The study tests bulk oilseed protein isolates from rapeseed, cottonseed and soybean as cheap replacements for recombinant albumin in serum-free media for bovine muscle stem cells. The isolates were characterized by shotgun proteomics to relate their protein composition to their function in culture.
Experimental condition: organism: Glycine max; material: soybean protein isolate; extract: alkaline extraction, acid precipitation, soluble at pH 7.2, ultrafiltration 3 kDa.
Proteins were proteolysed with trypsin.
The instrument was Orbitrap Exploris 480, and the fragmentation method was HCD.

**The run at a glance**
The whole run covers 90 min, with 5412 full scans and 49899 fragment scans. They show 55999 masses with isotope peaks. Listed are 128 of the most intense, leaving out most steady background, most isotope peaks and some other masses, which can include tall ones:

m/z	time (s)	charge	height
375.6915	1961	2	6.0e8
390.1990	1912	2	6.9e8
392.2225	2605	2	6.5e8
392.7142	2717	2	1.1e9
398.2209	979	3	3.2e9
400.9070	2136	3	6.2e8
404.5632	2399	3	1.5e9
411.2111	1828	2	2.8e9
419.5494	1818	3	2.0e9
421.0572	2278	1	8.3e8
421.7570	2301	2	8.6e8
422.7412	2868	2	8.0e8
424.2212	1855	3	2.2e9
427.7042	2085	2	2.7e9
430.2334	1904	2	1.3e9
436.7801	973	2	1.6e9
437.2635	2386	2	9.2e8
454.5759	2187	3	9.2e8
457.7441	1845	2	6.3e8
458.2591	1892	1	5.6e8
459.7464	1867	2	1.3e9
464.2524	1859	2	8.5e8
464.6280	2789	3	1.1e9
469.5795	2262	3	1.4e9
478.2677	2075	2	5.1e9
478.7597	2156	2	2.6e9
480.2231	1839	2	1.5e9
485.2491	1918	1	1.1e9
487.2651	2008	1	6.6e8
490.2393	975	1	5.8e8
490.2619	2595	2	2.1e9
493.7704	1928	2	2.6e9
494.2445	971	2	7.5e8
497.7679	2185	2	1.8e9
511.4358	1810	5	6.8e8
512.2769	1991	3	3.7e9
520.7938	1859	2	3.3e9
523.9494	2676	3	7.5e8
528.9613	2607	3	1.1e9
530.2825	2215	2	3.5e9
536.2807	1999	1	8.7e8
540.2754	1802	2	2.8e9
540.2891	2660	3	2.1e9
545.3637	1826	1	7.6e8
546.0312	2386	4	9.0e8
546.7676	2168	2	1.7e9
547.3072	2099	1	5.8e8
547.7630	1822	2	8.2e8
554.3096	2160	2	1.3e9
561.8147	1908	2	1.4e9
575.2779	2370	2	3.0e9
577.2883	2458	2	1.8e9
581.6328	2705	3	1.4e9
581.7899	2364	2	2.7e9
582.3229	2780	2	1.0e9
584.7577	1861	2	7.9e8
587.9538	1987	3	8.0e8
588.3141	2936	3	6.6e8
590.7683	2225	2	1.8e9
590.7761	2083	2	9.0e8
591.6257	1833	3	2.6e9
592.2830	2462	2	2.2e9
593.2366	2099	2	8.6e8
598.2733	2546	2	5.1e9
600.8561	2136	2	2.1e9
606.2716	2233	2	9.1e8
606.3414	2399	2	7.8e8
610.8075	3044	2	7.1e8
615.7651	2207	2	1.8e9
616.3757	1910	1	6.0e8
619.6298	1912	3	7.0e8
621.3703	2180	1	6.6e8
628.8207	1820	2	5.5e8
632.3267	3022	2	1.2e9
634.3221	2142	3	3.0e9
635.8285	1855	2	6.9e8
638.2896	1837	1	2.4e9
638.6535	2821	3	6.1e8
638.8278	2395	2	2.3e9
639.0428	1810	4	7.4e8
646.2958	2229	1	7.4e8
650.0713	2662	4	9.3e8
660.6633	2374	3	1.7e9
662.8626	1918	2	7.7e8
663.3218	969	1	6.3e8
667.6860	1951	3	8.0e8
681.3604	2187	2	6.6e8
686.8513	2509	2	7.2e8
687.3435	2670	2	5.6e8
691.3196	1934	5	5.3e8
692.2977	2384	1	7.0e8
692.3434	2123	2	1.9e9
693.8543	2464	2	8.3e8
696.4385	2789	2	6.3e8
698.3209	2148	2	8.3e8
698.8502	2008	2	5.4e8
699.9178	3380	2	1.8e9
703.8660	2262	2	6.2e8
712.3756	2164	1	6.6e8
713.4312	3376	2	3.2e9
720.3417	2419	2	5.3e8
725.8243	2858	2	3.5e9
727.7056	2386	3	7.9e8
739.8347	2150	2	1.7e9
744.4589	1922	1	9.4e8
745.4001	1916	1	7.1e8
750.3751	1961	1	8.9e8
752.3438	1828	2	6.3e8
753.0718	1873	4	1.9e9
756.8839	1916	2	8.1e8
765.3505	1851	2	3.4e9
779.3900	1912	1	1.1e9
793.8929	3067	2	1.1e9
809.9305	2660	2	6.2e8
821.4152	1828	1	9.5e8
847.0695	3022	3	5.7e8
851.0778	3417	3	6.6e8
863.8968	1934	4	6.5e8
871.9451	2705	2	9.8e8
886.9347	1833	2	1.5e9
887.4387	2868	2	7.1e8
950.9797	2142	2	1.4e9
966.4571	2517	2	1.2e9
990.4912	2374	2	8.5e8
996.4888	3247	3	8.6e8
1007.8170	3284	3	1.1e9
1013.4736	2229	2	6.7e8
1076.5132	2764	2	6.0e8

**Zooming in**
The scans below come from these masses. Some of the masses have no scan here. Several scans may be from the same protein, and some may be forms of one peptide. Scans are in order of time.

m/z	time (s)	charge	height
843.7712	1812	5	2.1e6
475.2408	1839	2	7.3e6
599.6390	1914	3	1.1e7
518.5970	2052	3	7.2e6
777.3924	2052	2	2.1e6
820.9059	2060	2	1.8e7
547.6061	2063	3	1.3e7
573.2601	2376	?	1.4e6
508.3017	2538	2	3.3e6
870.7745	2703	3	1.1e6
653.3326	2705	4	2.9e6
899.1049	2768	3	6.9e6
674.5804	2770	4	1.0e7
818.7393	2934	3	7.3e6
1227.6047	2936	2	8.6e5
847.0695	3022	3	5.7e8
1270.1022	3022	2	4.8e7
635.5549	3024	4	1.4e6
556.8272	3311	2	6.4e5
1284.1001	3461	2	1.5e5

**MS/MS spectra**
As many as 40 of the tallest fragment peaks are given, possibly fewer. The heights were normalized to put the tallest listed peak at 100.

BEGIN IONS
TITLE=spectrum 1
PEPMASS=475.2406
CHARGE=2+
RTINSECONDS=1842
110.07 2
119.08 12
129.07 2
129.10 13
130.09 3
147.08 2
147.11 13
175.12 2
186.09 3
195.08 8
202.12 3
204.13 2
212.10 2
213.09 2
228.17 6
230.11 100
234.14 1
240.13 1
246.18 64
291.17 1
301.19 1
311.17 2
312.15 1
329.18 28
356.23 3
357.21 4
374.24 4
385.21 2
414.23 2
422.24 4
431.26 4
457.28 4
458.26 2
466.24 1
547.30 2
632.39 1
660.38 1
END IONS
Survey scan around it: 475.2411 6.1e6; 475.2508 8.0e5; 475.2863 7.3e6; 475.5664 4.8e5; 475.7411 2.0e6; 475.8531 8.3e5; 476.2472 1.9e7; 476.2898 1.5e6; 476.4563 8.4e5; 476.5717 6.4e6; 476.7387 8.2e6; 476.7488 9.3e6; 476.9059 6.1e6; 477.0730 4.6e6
Fragment ions:
| m/z | ion |
|---|---|
| 129.10 | y1-H2O |
| 130.09 | y1-NH3 |
| 147.11 | y1 |
| 234.14 | y2 |
| 466.24 | precursor-H2O++ |
Best match: QC[+57.0215]AGVTVSK - 45% / AM[+15.9949]AQTGQVK - 25% / other - 30%
Protein: Glycinin G5 (GY5, P04347), if the peptide is right

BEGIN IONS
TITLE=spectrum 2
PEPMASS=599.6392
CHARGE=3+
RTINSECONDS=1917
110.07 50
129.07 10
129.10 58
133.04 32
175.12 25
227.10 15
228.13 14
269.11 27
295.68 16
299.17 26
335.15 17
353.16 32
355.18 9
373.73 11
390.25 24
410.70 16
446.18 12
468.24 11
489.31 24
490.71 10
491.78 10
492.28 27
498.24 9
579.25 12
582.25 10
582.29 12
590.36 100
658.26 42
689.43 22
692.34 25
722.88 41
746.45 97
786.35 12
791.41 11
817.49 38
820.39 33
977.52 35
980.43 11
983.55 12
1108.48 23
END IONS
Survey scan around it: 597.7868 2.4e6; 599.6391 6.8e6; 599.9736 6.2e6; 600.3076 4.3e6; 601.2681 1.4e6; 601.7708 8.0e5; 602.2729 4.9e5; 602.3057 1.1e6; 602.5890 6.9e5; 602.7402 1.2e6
Fragment ions:
| m/z | ion |
|---|---|
| 110.07 | H immonium |
| 129.07 | internal AG |
| 133.04 | C(cam) immonium |
| 175.12 | y1 |
| 227.10 | internal PE |
| 228.13 | internal AGV |
| 295.68 | y5++ |
| 335.15 | b3-H2O |
| 353.16 | b3 |
| 373.73 | y7++ |
| 390.25 | y3 |
| 410.70 | b7++ |
| 468.24 | internal PELQ |
| 489.31 | y4 |
| 490.71 | b8++ |
| 579.25 | b5 |
| 590.36 | y5 |
| 689.43 | y6 |
| 692.34 | b6 |
| 722.88 | y13++ |
| 746.45 | y7 |
| 791.41 | y14++ |
| 817.49 | y8 |
| 820.39 | b7 |
| 977.52 | y9 |
| 980.43 | b8 |
| 1108.48 | b10 |
Best match: SQHPELQC[+57.0215]AGVTVSKR - 99%
Protein: Glycinin G5 (GY5, P04347)

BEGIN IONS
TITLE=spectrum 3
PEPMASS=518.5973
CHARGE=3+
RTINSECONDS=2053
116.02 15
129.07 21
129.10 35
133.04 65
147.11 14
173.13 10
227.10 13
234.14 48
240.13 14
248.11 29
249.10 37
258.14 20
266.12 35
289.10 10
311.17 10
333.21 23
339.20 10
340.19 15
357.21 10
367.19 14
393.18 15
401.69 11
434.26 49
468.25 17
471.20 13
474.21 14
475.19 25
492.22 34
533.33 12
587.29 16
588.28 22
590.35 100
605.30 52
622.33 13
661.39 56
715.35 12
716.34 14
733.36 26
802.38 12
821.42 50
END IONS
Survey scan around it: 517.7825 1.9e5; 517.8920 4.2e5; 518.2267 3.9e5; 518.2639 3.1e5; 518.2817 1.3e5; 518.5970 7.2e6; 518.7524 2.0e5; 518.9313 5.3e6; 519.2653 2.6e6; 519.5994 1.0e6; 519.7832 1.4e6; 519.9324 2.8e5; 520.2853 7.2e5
Fragment ions:
| m/z | ion |
|---|---|
| 129.07 | internal AG |
| 129.10 | y1-H2O |
| 133.04 | C(cam) immonium |
| 147.11 | y1 |
| 227.10 | internal PE |
| 234.14 | y2 |
| 240.13 | internal GVT-H2O |
| 248.11 | b2-H2O |
| 249.10 | b2-NH3 |
| 258.14 | internal GVT |
| 266.12 | b2 |
| 289.10 | internal QC[+57.0215] |
| 333.21 | y3 |
| 340.19 | internal PEL |
| 357.21 | internal GVTV |
| 367.19 | b6++ |
| 434.26 | y4 |
| 468.25 | internal PELQ |
| 474.21 | b4-H2O |
| 475.19 | b4-NH3 |
| 492.22 | b4 |
| 533.33 | y5 |
| 587.29 | b5-H2O |
| 588.28 | b5-NH3 |
| 590.35 | y6 |
| 605.30 | b5 |
| 661.39 | y7 |
| 715.35 | b6-H2O |
| 716.34 | b6-NH3 |
| 733.36 | b6 |
| 821.42 | y8 |
Best match: QHPELQC[+57.0215]AGVTVSK - 99%
Protein: Glycinin G5 (GY5, P04347)

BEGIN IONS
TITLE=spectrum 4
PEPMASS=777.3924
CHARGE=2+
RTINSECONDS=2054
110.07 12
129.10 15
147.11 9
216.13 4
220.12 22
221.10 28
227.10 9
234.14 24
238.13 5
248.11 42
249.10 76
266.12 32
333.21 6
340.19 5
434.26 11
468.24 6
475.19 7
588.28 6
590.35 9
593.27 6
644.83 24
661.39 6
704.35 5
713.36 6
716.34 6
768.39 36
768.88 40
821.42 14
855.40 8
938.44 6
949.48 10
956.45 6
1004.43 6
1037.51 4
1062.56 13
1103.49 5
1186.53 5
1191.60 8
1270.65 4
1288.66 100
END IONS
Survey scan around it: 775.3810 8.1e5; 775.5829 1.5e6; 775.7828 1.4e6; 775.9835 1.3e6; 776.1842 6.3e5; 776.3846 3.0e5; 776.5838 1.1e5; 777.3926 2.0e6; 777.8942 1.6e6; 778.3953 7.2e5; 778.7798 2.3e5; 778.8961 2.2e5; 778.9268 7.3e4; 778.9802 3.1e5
The same neutral mass as scan 3, at another charge and at about the same time. Shared peaks include scan 3's b2, y1, y2, y3, y4, y6, y7 and y8.
Fragment ions:
| m/z | ion |
|---|---|
| 110.07 | H immonium |
| 129.10 | y1-H2O |
| 147.11 | y1 |
| 216.13 | y2-H2O |
| 227.10 | internal PE |
| 234.14 | y2 |
| 238.13 | a2 |
| 248.11 | b2-H2O |
| 249.10 | b2-NH3 |
| 266.12 | b2 |
| 333.21 | y3 |
| 340.19 | internal PEL |
| 434.26 | y4 |
| 468.24 | internal PELQ |
| 475.19 | b4-NH3 |
| 588.28 | b5-NH3 |
| 590.35 | y6 |
| 644.83 | y12++ |
| 661.39 | y7 |
| 704.35 | y13-H2O++ |
| 713.36 | y13++ |
| 716.34 | b6-NH3 |
| 768.39 | precursor-H2O++ |
| 768.88 | precursor-NH3++ |
| 821.42 | y8 |
| 949.48 | y9 |
| 1004.43 | b9-NH3 |
| 1062.56 | y10 |
| 1103.49 | b10-NH3 |
| 1191.60 | y11 |
| 1270.65 | y12-H2O |
| 1288.66 | y12 |
Best match: QHPELQC[+57.0215]AGVTVSK - 99%
Protein: Glycinin G5 (GY5, P04347)

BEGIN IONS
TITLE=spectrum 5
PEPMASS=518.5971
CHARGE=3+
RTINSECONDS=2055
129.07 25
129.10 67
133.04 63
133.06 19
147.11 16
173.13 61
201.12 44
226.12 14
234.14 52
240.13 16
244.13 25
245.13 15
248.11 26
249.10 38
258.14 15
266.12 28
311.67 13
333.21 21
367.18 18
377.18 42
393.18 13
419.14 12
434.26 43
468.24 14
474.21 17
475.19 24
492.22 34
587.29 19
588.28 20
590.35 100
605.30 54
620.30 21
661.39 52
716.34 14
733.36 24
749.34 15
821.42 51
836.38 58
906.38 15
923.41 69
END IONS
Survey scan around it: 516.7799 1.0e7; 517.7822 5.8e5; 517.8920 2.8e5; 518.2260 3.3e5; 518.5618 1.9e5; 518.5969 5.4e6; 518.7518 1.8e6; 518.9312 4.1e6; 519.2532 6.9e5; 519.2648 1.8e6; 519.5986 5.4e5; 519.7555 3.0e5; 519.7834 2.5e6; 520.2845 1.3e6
Same precursor as scan 3 and at about the same time. The peaks in common include that scan's b6++, y1, y2, y3, y4, y6, y7 and y8.
Fragment ions:
| m/z | ion |
|---|---|
| 129.07 | internal AG |
| 129.10 | y1-H2O |
| 133.04 | C(cam) immonium |
| 147.11 | y1 |
| 173.13 | internal VT-CO |
| 201.12 | internal VT |
| 234.14 | y2 |
| 240.13 | internal GVT-H2O |
| 248.11 | b2-H2O |
| 249.10 | b2-NH3 |
| 258.14 | internal GVT |
| 266.12 | b2 |
| 333.21 | y3 |
| 367.18 | b6++ |
| 434.26 | y4 |
| 468.24 | internal PELQ |
| 474.21 | b4-H2O |
| 475.19 | b4-NH3 |
| 492.22 | b4 |
| 587.29 | b5-H2O |
| 588.28 | b5-NH3 |
| 590.35 | y6 |
| 605.30 | b5 |
| 661.39 | y7 |
| 716.34 | b6-NH3 |
| 733.36 | b6 |
| 821.42 | y8 |
Best match: QHPELQC[+57.0215]AGVTVSK - 99%
Protein: Glycinin G5 (GY5, P04347)

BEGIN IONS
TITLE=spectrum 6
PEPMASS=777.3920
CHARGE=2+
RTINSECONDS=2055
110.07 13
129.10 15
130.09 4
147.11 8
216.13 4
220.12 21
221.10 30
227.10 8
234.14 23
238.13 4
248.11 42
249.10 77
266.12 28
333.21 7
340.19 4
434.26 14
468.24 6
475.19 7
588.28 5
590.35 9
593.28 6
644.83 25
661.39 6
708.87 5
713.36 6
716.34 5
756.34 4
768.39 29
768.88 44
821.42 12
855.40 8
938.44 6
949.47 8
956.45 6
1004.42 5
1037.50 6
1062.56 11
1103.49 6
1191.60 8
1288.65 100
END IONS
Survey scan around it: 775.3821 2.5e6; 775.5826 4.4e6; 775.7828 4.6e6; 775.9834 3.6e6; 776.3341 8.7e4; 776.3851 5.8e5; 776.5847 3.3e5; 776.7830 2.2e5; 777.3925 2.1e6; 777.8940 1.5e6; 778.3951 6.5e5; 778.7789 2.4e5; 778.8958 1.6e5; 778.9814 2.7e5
Same neutral mass as scan 5, at another charge and at about the same time. The peaks in common include that scan's b2, y1, y2, y3, y4, y6, y7 and y8.
Fragment ions:
| m/z | ion |
|---|---|
| 110.07 | H immonium |
| 129.10 | y1-H2O |
| 130.09 | y1-NH3 |
| 147.11 | y1 |
| 216.13 | y2-H2O |
| 227.10 | internal PE |
| 234.14 | y2 |
| 238.13 | a2 |
| 248.11 | b2-H2O |
| 249.10 | b2-NH3 |
| 266.12 | b2 |
| 333.21 | y3 |
| 340.19 | internal PEL |
| 434.26 | y4 |
| 468.24 | internal PELQ |
| 475.19 | b4-NH3 |
| 588.28 | b5-NH3 |
| 590.35 | y6 |
| 644.83 | y12++ |
| 661.39 | y7 |
| 713.36 | y13++ |
| 716.34 | b6-NH3 |
| 768.39 | precursor-H2O++ |
| 768.88 | precursor-NH3++ |
| 821.42 | y8 |
| 949.47 | y9 |
| 1004.42 | b9-NH3 |
| 1062.56 | y10 |
| 1103.49 | b10-NH3 |
| 1191.60 | y11 |
| 1288.65 | y12 |
Best match: QHPELQC[+57.0215]AGVTVSK - 99%
Protein: Glycinin G5 (GY5, P04347)

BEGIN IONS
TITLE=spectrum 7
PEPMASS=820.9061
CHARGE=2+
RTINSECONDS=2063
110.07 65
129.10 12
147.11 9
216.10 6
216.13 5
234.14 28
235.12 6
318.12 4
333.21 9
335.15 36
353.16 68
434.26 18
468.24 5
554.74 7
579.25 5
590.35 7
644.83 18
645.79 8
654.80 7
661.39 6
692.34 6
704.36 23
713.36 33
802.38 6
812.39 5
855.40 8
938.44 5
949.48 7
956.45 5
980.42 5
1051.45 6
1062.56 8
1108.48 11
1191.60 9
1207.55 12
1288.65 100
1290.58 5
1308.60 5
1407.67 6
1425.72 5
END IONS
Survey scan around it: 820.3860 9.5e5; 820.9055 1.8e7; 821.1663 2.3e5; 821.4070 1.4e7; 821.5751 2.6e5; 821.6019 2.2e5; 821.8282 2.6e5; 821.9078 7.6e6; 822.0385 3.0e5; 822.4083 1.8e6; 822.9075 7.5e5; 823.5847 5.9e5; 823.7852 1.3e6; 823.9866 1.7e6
Relative to scan 4, the neutral mass is about 87.03 Da heavier. The peaks in common include that scan's y6, y7, y9, y10, y11, y12, y12++ and y13++. Moved by the same mass: that scan's b2 to 353.16 (b3 here).
Fragment ions:
| m/z | ion |
|---|---|
| 110.07 | H immonium |
| 129.10 | y1-H2O |
| 147.11 | y1 |
| 216.10 | b2 |
| 216.13 | y2-H2O |
| 234.14 | y2 |
| 235.12 | internal HP |
| 333.21 | y3 |
| 335.15 | b3-H2O |
| 353.16 | b3 |
| 434.26 | y4 |
| 468.24 | internal PELQ |
| 554.74 | b10++ |
| 579.25 | b5 |
| 590.35 | y6 |
| 644.83 | y12++ |
| 645.79 | b12-H2O++ |
| 654.80 | b12++ |
| 661.39 | y7 |
| 692.34 | b6 |
| 704.36 | y13-H2O++ |
| 713.36 | y13++ |
| 802.38 | b7-H2O |
| 812.39 | precursor-NH3++ |
| 949.48 | y9 |
| 980.42 | b8 |
| 1051.45 | b9 |
| 1062.56 | y10 |
| 1108.48 | b10 |
| 1191.60 | y11 |
| 1207.55 | b11 |
| 1288.65 | y12 |
| 1290.58 | b12-H2O |
| 1308.60 | b12 |
| 1407.67 | b13 |
| 1425.72 | y13 |
Best match: SQHPELQC[+57.0215]AGVTVSK - 99%
Protein: Glycinin G5 (GY5, P04347)

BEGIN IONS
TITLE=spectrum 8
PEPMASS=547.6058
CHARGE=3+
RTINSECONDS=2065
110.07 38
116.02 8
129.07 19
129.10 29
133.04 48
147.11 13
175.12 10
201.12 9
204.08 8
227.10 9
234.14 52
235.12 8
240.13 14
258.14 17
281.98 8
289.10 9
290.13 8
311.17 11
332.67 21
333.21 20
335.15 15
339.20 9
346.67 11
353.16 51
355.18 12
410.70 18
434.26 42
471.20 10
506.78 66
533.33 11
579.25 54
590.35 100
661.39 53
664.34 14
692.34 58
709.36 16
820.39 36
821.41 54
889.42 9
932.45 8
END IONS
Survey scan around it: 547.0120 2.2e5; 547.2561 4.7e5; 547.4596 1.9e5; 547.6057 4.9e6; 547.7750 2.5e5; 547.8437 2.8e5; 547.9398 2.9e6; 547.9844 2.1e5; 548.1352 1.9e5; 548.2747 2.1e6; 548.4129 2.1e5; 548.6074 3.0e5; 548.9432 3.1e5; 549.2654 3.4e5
The same neutral mass as scan 7, at another charge and at about the same time. Shared peaks include that scan's b5, b6, y1, y2, y3, y4, y6 and y7.
Fragment ions:
| m/z | ion |
|---|---|
| 110.07 | H immonium |
| 129.07 | internal AG |
| 129.10 | y1-H2O |
| 133.04 | C(cam) immonium |
| 147.11 | y1 |
| 201.12 | internal VT |
| 227.10 | internal PE |
| 234.14 | y2 |
| 235.12 | internal HP |
| 240.13 | internal GVT-H2O |
| 258.14 | internal GVT |
| 289.10 | internal QC[+57.0215] |
| 290.13 | b5++ |
| 333.21 | y3 |
| 335.15 | b3-H2O |
| 346.67 | b6++ |
| 353.16 | b3 |
| 410.70 | b7++ |
| 434.26 | y4 |
| 533.33 | y5 |
| 579.25 | b5 |
| 590.35 | y6 |
| 661.39 | y7 |
| 664.34 | a6 |
| 692.34 | b6 |
| 820.39 | b7 |
| 821.41 | y8 |
| 932.45 | y9-NH3 |
Best match: SQHPELQC[+57.0215]AGVTVSK - 99%
Protein: Glycinin G5 (GY5, P04347)

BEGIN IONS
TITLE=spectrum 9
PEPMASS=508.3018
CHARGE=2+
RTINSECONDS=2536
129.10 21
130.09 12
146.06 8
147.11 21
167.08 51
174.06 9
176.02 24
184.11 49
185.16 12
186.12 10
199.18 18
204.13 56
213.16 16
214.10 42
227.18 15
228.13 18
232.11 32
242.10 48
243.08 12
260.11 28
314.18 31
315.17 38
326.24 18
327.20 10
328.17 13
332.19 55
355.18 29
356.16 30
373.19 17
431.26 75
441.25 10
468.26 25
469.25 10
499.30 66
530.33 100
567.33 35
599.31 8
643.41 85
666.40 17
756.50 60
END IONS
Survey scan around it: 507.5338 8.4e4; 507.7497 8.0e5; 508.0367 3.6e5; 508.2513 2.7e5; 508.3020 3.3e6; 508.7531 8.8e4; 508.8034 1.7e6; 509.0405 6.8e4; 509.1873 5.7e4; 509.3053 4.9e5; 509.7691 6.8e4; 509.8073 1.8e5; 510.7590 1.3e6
Fragment ions:
| m/z | ion |
|---|---|
| 129.10 | y1-H2O |
| 130.09 | y1-NH3 |
| 147.11 | y1 |
| 185.16 | internal IV-CO |
| 186.12 | y2-H2O |
| 199.18 | internal II-CO |
| 204.13 | y2 |
| 213.16 | internal IV |
| 227.18 | internal II |
| 228.13 | internal VQ |
| 232.11 | a2 |
| 242.10 | b2-H2O |
| 243.08 | b2-NH3 |
| 260.11 | b2 |
| 314.18 | y3-H2O |
| 315.17 | y3-NH3 |
| 326.24 | internal IIV |
| 327.20 | internal VVQ |
| 332.19 | y3 |
| 355.18 | b3-H2O |
| 356.16 | b3-NH3 |
| 373.19 | b3 |
| 431.26 | y4 |
| 468.26 | b4-H2O |
| 469.25 | b4-NH3 |
| 499.30 | precursor-H2O++ |
| 530.33 | y5 |
| 567.33 | b5-H2O |
| 643.41 | y6 |
| 666.40 | b6-H2O |
| 756.50 | y7 |
Best match: QMIIVVQGK - 99%
Protein: Glycinin G5 (GY5, P04347)

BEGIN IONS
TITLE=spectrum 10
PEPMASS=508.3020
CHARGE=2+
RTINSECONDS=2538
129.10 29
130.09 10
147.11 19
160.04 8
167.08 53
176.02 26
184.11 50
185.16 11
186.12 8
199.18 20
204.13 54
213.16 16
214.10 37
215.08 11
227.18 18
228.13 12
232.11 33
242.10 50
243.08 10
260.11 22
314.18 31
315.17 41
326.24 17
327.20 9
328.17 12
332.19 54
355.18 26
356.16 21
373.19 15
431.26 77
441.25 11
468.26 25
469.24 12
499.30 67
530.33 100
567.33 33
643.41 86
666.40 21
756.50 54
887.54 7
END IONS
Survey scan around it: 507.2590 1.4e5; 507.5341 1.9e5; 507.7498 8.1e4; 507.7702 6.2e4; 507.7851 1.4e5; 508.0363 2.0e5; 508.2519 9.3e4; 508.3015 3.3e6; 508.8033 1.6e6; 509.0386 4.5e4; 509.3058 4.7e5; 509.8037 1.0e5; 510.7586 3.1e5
The same precursor as scan 9 and at about the same time. Shared peaks include that scan's b3, y1, y2, y3, y4, y5, y6 and y7.
Fragment ions:
| m/z | ion |
|---|---|
| 129.10 | y1-H2O |
| 130.09 | y1-NH3 |
| 147.11 | y1 |
| 185.16 | internal IV-CO |
| 186.12 | y2-H2O |
| 199.18 | internal II-CO |
| 204.13 | y2 |
| 213.16 | internal IV |
| 227.18 | internal II |
| 228.13 | internal VQ |
| 232.11 | a2 |
| 242.10 | b2-H2O |
| 243.08 | b2-NH3 |
| 260.11 | b2 |
| 314.18 | y3-H2O |
| 315.17 | y3-NH3 |
| 326.24 | internal IIV |
| 327.20 | internal VVQ |
| 332.19 | y3 |
| 355.18 | b3-H2O |
| 356.16 | b3-NH3 |
| 373.19 | b3 |
| 431.26 | y4 |
| 468.26 | b4-H2O |
| 469.24 | b4-NH3 |
| 499.30 | precursor-H2O++ |
| 530.33 | y5 |
| 567.33 | b5-H2O |
| 643.41 | y6 |
| 666.40 | b6-H2O |
| 756.50 | y7 |
| 887.54 | y8 |
Best match: QMIIVVQGK - 99%
Protein: Glycinin G5 (GY5, P04347)

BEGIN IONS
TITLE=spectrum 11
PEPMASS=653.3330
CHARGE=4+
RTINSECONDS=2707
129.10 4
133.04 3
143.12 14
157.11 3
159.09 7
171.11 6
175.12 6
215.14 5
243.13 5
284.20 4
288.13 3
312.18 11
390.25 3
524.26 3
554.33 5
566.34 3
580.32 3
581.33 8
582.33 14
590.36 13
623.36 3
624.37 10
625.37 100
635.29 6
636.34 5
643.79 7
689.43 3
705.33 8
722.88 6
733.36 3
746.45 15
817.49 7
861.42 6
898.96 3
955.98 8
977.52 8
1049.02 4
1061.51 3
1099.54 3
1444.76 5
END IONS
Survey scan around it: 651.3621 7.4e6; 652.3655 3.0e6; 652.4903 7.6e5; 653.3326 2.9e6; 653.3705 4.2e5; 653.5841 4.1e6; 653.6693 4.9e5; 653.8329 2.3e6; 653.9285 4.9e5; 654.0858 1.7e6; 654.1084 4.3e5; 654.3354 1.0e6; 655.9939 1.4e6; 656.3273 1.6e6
Compared with scan 2, the neutral mass is about 813.41 Da heavier. Recurring here: scan 2's y1, y3, y5, y6, y7, y8, y9 and y13++.
Fragment ions:
| m/z | ion |
|---|---|
| 133.04 | C(cam) immonium |
| 143.12 | a2 |
| 157.11 | y1-H2O |
| 159.09 | W immonium |
| 171.11 | b2 |
| 175.12 | y1 |
| 284.20 | b3 |
| 390.25 | y3 |
| 590.36 | y5 |
| 689.43 | y6 |
| 722.88 | y13++ |
| 733.36 | y19+++ |
| 746.45 | y7 |
| 817.49 | y8 |
| 898.96 | y16++ |
| 955.98 | y17++ |
| 977.52 | y9 |
| 1049.02 | y18++ |
| 1061.51 | b19++ |
| 1099.54 | y19++ |
| 1444.76 | y13 |
Best match: GLIETWNSQHPELQC[+57.0215]AGVTVSKR - 99%
Protein: Glycinin G5 (GY5, P04347)

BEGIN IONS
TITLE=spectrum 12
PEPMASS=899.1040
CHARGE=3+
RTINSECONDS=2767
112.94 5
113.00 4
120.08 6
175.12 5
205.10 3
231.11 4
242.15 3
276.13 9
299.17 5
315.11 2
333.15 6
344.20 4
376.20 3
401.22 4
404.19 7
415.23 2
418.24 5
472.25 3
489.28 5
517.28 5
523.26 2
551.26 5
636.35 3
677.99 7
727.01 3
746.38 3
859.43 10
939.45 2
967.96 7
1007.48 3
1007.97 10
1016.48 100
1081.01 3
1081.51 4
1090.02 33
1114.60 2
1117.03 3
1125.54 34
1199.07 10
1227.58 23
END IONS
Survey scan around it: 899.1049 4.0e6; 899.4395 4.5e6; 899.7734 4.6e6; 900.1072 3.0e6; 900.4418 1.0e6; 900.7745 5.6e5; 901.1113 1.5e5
Fragment ions:
| m/z | ion |
|---|---|
| 120.08 | F immonium |
| 175.12 | y1 |
| 205.10 | internal GF |
| 242.15 | b3 |
| 276.13 | internal GFA |
| 299.17 | b4 |
| 315.11 | internal PGC[+57.0215] |
| 489.28 | a6 |
| 517.28 | b6 |
| 746.38 | y12++ |
| 859.43 | y14++ |
| 939.45 | y15++ |
| 967.96 | b18++ |
| 1007.48 | y17-H2O++ |
| 1007.97 | y17-NH3++ |
| 1016.48 | y17++ |
| 1081.01 | y18-H2O++ |
| 1081.51 | y18-NH3++ |
| 1090.02 | y18++ |
| 1114.60 | y9 |
| 1117.03 | y19-NH3++ |
| 1125.54 | y19++ |
| 1199.07 | y20++ |
| 1227.58 | y21++ |
Best match: GAIGFAFPGC[+57.0215]PETFEKPQQQSSRR - 99%
Protein: Glycinin G5 (GY5, P04347)

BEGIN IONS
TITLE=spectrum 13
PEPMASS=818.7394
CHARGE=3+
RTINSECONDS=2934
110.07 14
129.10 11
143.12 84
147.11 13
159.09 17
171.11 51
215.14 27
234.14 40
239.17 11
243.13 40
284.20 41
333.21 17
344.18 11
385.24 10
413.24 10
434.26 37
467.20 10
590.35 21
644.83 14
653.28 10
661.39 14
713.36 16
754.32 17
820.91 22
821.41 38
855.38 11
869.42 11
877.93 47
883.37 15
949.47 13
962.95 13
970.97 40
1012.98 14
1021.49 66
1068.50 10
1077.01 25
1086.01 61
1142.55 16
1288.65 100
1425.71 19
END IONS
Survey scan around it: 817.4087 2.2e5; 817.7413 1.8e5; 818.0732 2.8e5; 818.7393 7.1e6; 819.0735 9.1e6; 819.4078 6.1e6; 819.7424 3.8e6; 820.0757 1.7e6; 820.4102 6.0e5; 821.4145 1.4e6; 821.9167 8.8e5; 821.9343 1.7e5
Compared with scan 11, this peptide measures about 156.11 Da lighter. Shared peaks include scan 11's b2 and b3. Moved by the same mass: scan 11's y3 to 234.14 (y2 here), y5 to 434.26 (y4 here), y7 to 590.35 (y6 here), y8 to 661.39 (y7 here), y9 to 821.41 (y8 here).
Fragment ions:
| m/z | ion |
|---|---|
| 110.07 | H immonium |
| 129.10 | y1-H2O |
| 143.12 | a2 |
| 147.11 | y1 |
| 159.09 | W immonium |
| 171.11 | b2 |
| 215.14 | internal IE-CO |
| 234.14 | y2 |
| 243.13 | internal IE |
| 284.20 | b3 |
| 333.21 | y3 |
| 344.18 | internal IET |
| 385.24 | a4 |
| 413.24 | b4 |
| 434.26 | y4 |
| 467.20 | internal NSQH |
| 590.35 | y6 |
| 644.83 | y12++ |
| 661.39 | y7 |
| 713.36 | y13++ |
| 820.91 | y15++ |
| 821.41 | y8 |
| 869.42 | y16-NH3++ |
| 877.93 | y16++ |
| 949.47 | y9 |
| 970.97 | y17++ |
| 1012.98 | y18-NH3++ |
| 1021.49 | y18++ |
| 1077.01 | y19-H2O++ |
| 1086.01 | y19++ |
| 1142.55 | y20++ |
| 1288.65 | y12 |
| 1425.71 | y13 |
Best match: GLIETWNSQHPELQC[+57.0215]AGVTVSK - 99%
Protein: Glycinin G5 (GY5, P04347)

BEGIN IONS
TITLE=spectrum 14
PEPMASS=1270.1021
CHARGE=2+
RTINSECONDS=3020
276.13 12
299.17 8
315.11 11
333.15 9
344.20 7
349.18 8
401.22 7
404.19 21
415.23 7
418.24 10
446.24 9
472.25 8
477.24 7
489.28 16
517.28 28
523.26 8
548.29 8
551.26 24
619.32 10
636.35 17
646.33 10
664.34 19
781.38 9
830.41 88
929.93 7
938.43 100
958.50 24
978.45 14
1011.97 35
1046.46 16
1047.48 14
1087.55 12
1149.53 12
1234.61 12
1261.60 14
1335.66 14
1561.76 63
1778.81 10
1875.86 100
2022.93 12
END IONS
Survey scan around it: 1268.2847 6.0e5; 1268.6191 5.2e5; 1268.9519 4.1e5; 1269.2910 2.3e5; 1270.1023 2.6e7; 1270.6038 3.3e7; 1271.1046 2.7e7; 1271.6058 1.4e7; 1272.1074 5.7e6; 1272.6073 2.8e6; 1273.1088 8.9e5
Against scan 12, this peptide measures about 156.10 Da lighter. Recurring here: scan 12's b4 and b6. Moved by the same mass, divided by the ion's charge: scan 12's y9 to 958.50 (y8 here), y14++ to 781.38 (y13++ here), y17++ to 938.43 (y16++ here), y18++ to 1011.97 (y17++ here), y19++ to 1047.48 (y18++ here).
Fragment ions:
| m/z | ion |
|---|---|
| 276.13 | internal GFA |
| 299.17 | b4 |
| 315.11 | internal PGC[+57.0215] |
| 349.18 | y3 |
| 418.24 | a5 |
| 446.24 | b5 |
| 477.24 | y4 |
| 489.28 | a6 |
| 517.28 | b6 |
| 636.35 | a7 |
| 646.33 | b7-H2O |
| 664.34 | b7 |
| 781.38 | y13++ |
| 830.41 | y7 |
| 929.93 | y16-NH3++ |
| 938.43 | y16++ |
| 958.50 | y8 |
| 978.45 | b10 |
| 1011.97 | y17++ |
| 1047.48 | y18++ |
| 1087.55 | y9 |
| 1149.53 | y20++ |
| 1234.61 | y10 |
| 1261.60 | precursor-NH3++ |
| 1335.66 | y11 |
| 1561.76 | y13 |
| 1778.81 | y15 |
| 1875.86 | y16 |
| 2022.93 | y17 |
Best match: GAIGFAFPGC[+57.0215]PETFEKPQQQSSR - 99%
Protein: Glycinin G5 (GY5, P04347)

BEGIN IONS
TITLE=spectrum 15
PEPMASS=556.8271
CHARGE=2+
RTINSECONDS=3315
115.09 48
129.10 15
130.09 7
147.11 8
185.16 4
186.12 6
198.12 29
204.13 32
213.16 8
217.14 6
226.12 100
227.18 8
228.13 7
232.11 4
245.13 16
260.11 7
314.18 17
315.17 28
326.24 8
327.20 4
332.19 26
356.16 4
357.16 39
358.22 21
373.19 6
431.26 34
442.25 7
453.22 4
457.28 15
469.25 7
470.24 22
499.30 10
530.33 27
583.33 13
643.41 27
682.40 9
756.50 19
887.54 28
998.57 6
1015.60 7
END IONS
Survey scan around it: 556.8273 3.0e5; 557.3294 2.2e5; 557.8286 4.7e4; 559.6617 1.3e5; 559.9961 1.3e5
Against scan 10, the neutral mass is about 97.05 Da heavier. The peaks in common include scan 10's y1, y2, y3, y4, y5, y6, y7 and y8. Moved by the same mass: scan 10's b2 to 357.16 (b3 here), b3 to 470.24 (b4 here).
Fragment ions:
| m/z | ion |
|---|---|
| 129.10 | y1-H2O |
| 130.09 | y1-NH3 |
| 147.11 | y1 |
| 185.16 | internal IV-CO |
| 186.12 | y2-H2O |
| 198.12 | a2 |
| 204.13 | y2 |
| 213.16 | internal IV |
| 217.14 | internal MI-CO |
| 226.12 | b2 |
| 227.18 | internal II |
| 228.13 | internal VQ |
| 232.11 | internal QM-CO |
| 245.13 | internal MI |
| 260.11 | internal QM |
| 314.18 | y3-H2O |
| 315.17 | y3-NH3 |
| 326.24 | internal IIV |
| 327.20 | internal VVQ |
| 332.19 | y3 |
| 357.16 | b3 |
| 358.22 | internal MII |
| 373.19 | internal QMI |
| 431.26 | y4 |
| 442.25 | a4 |
| 453.22 | b4-NH3 |
| 457.28 | internal MIIV |
| 470.24 | b4 |
| 530.33 | y5 |
| 583.33 | b5 |
| 643.41 | y6 |
| 682.40 | b6 |
| 756.50 | y7 |
| 887.54 | y8 |
| 998.57 | y9-NH3 |
| 1015.60 | y9 |
Best match: PQMIIVVQGK - 99%
Protein: Glycinin G5 (GY5, P04347)

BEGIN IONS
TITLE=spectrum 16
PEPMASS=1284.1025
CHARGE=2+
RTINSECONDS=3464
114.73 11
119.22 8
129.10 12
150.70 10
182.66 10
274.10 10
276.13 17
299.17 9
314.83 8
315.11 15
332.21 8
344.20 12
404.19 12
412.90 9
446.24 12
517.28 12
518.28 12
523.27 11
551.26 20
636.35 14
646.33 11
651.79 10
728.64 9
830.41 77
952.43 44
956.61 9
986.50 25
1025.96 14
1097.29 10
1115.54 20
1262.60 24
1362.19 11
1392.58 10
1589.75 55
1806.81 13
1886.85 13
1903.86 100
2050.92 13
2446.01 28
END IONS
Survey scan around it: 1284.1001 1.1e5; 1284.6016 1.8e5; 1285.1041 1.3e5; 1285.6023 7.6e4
Fragment ions:
| m/z | ion |
|---|---|
| 276.13 | internal GFA |
| 299.17 | b4 |
| 315.11 | internal PGC[+57.0215] |
| 446.24 | b5 |
| 517.28 | b6 |
| 646.33 | b7-H2O |
| 830.41 | y7 |
| 952.43 | y16++ |
| 986.50 | y8 |
| 1025.96 | y17++ |
| 1115.54 | y9 |
| 1262.60 | y10 |
| 1589.75 | y13 |
| 1806.81 | y15 |
| 1903.86 | y16 |
| 2050.92 | y17 |
Best match: GAIGFAFPGC[+57.0215]PETFEK[+27.9949]PQQQSSR - 40% / other - 60%
Protein: Glycinin G5 (GY5, P04347), if the peptide is right

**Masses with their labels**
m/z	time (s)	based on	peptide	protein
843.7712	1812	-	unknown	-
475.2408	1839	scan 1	QC[+57.0215]AGVTVSK (only a guess)	GY5, if the peptide is right
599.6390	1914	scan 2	SQHPELQC[+57.0215]AGVTVSKR	GY5
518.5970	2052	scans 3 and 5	QHPELQC[+57.0215]AGVTVSK	GY5
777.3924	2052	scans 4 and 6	QHPELQC[+57.0215]AGVTVSK	GY5
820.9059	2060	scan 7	SQHPELQC[+57.0215]AGVTVSK	GY5
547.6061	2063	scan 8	SQHPELQC[+57.0215]AGVTVSK	GY5
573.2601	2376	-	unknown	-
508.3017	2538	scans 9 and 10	QMIIVVQGK	GY5
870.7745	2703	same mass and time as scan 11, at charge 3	GLIETWNSQHPELQC[+57.0215]AGVTVSKR	GY5
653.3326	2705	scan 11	GLIETWNSQHPELQC[+57.0215]AGVTVSKR	GY5
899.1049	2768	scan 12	GAIGFAFPGC[+57.0215]PETFEKPQQQSSRR	GY5
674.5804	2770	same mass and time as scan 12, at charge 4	GAIGFAFPGC[+57.0215]PETFEKPQQQSSRR	GY5
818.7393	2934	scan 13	GLIETWNSQHPELQC[+57.0215]AGVTVSK	GY5
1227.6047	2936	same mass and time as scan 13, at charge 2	GLIETWNSQHPELQC[+57.0215]AGVTVSK	GY5
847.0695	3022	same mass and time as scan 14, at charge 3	GAIGFAFPGC[+57.0215]PETFEKPQQQSSR	GY5
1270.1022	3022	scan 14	GAIGFAFPGC[+57.0215]PETFEKPQQQSSR	GY5
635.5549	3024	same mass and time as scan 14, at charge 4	GAIGFAFPGC[+57.0215]PETFEKPQQQSSR	GY5
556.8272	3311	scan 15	PQMIIVVQGK	GY5
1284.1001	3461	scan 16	GAIGFAFPGC[+57.0215]PETFEK[+27.9949]PQQQSSR (only a guess)	GY5, if the peptide is right

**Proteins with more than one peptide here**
- Scans 2, 3, 4, 5, 6, 7, 8, 9, 10, 11, 12, 13, 14 and 15: 9 peptides of Glycinin G5 (GY5, P04347). These scans cover residues 52-74 and 90-123 of its 516 residues. Scans 1 and 16 may belong here too.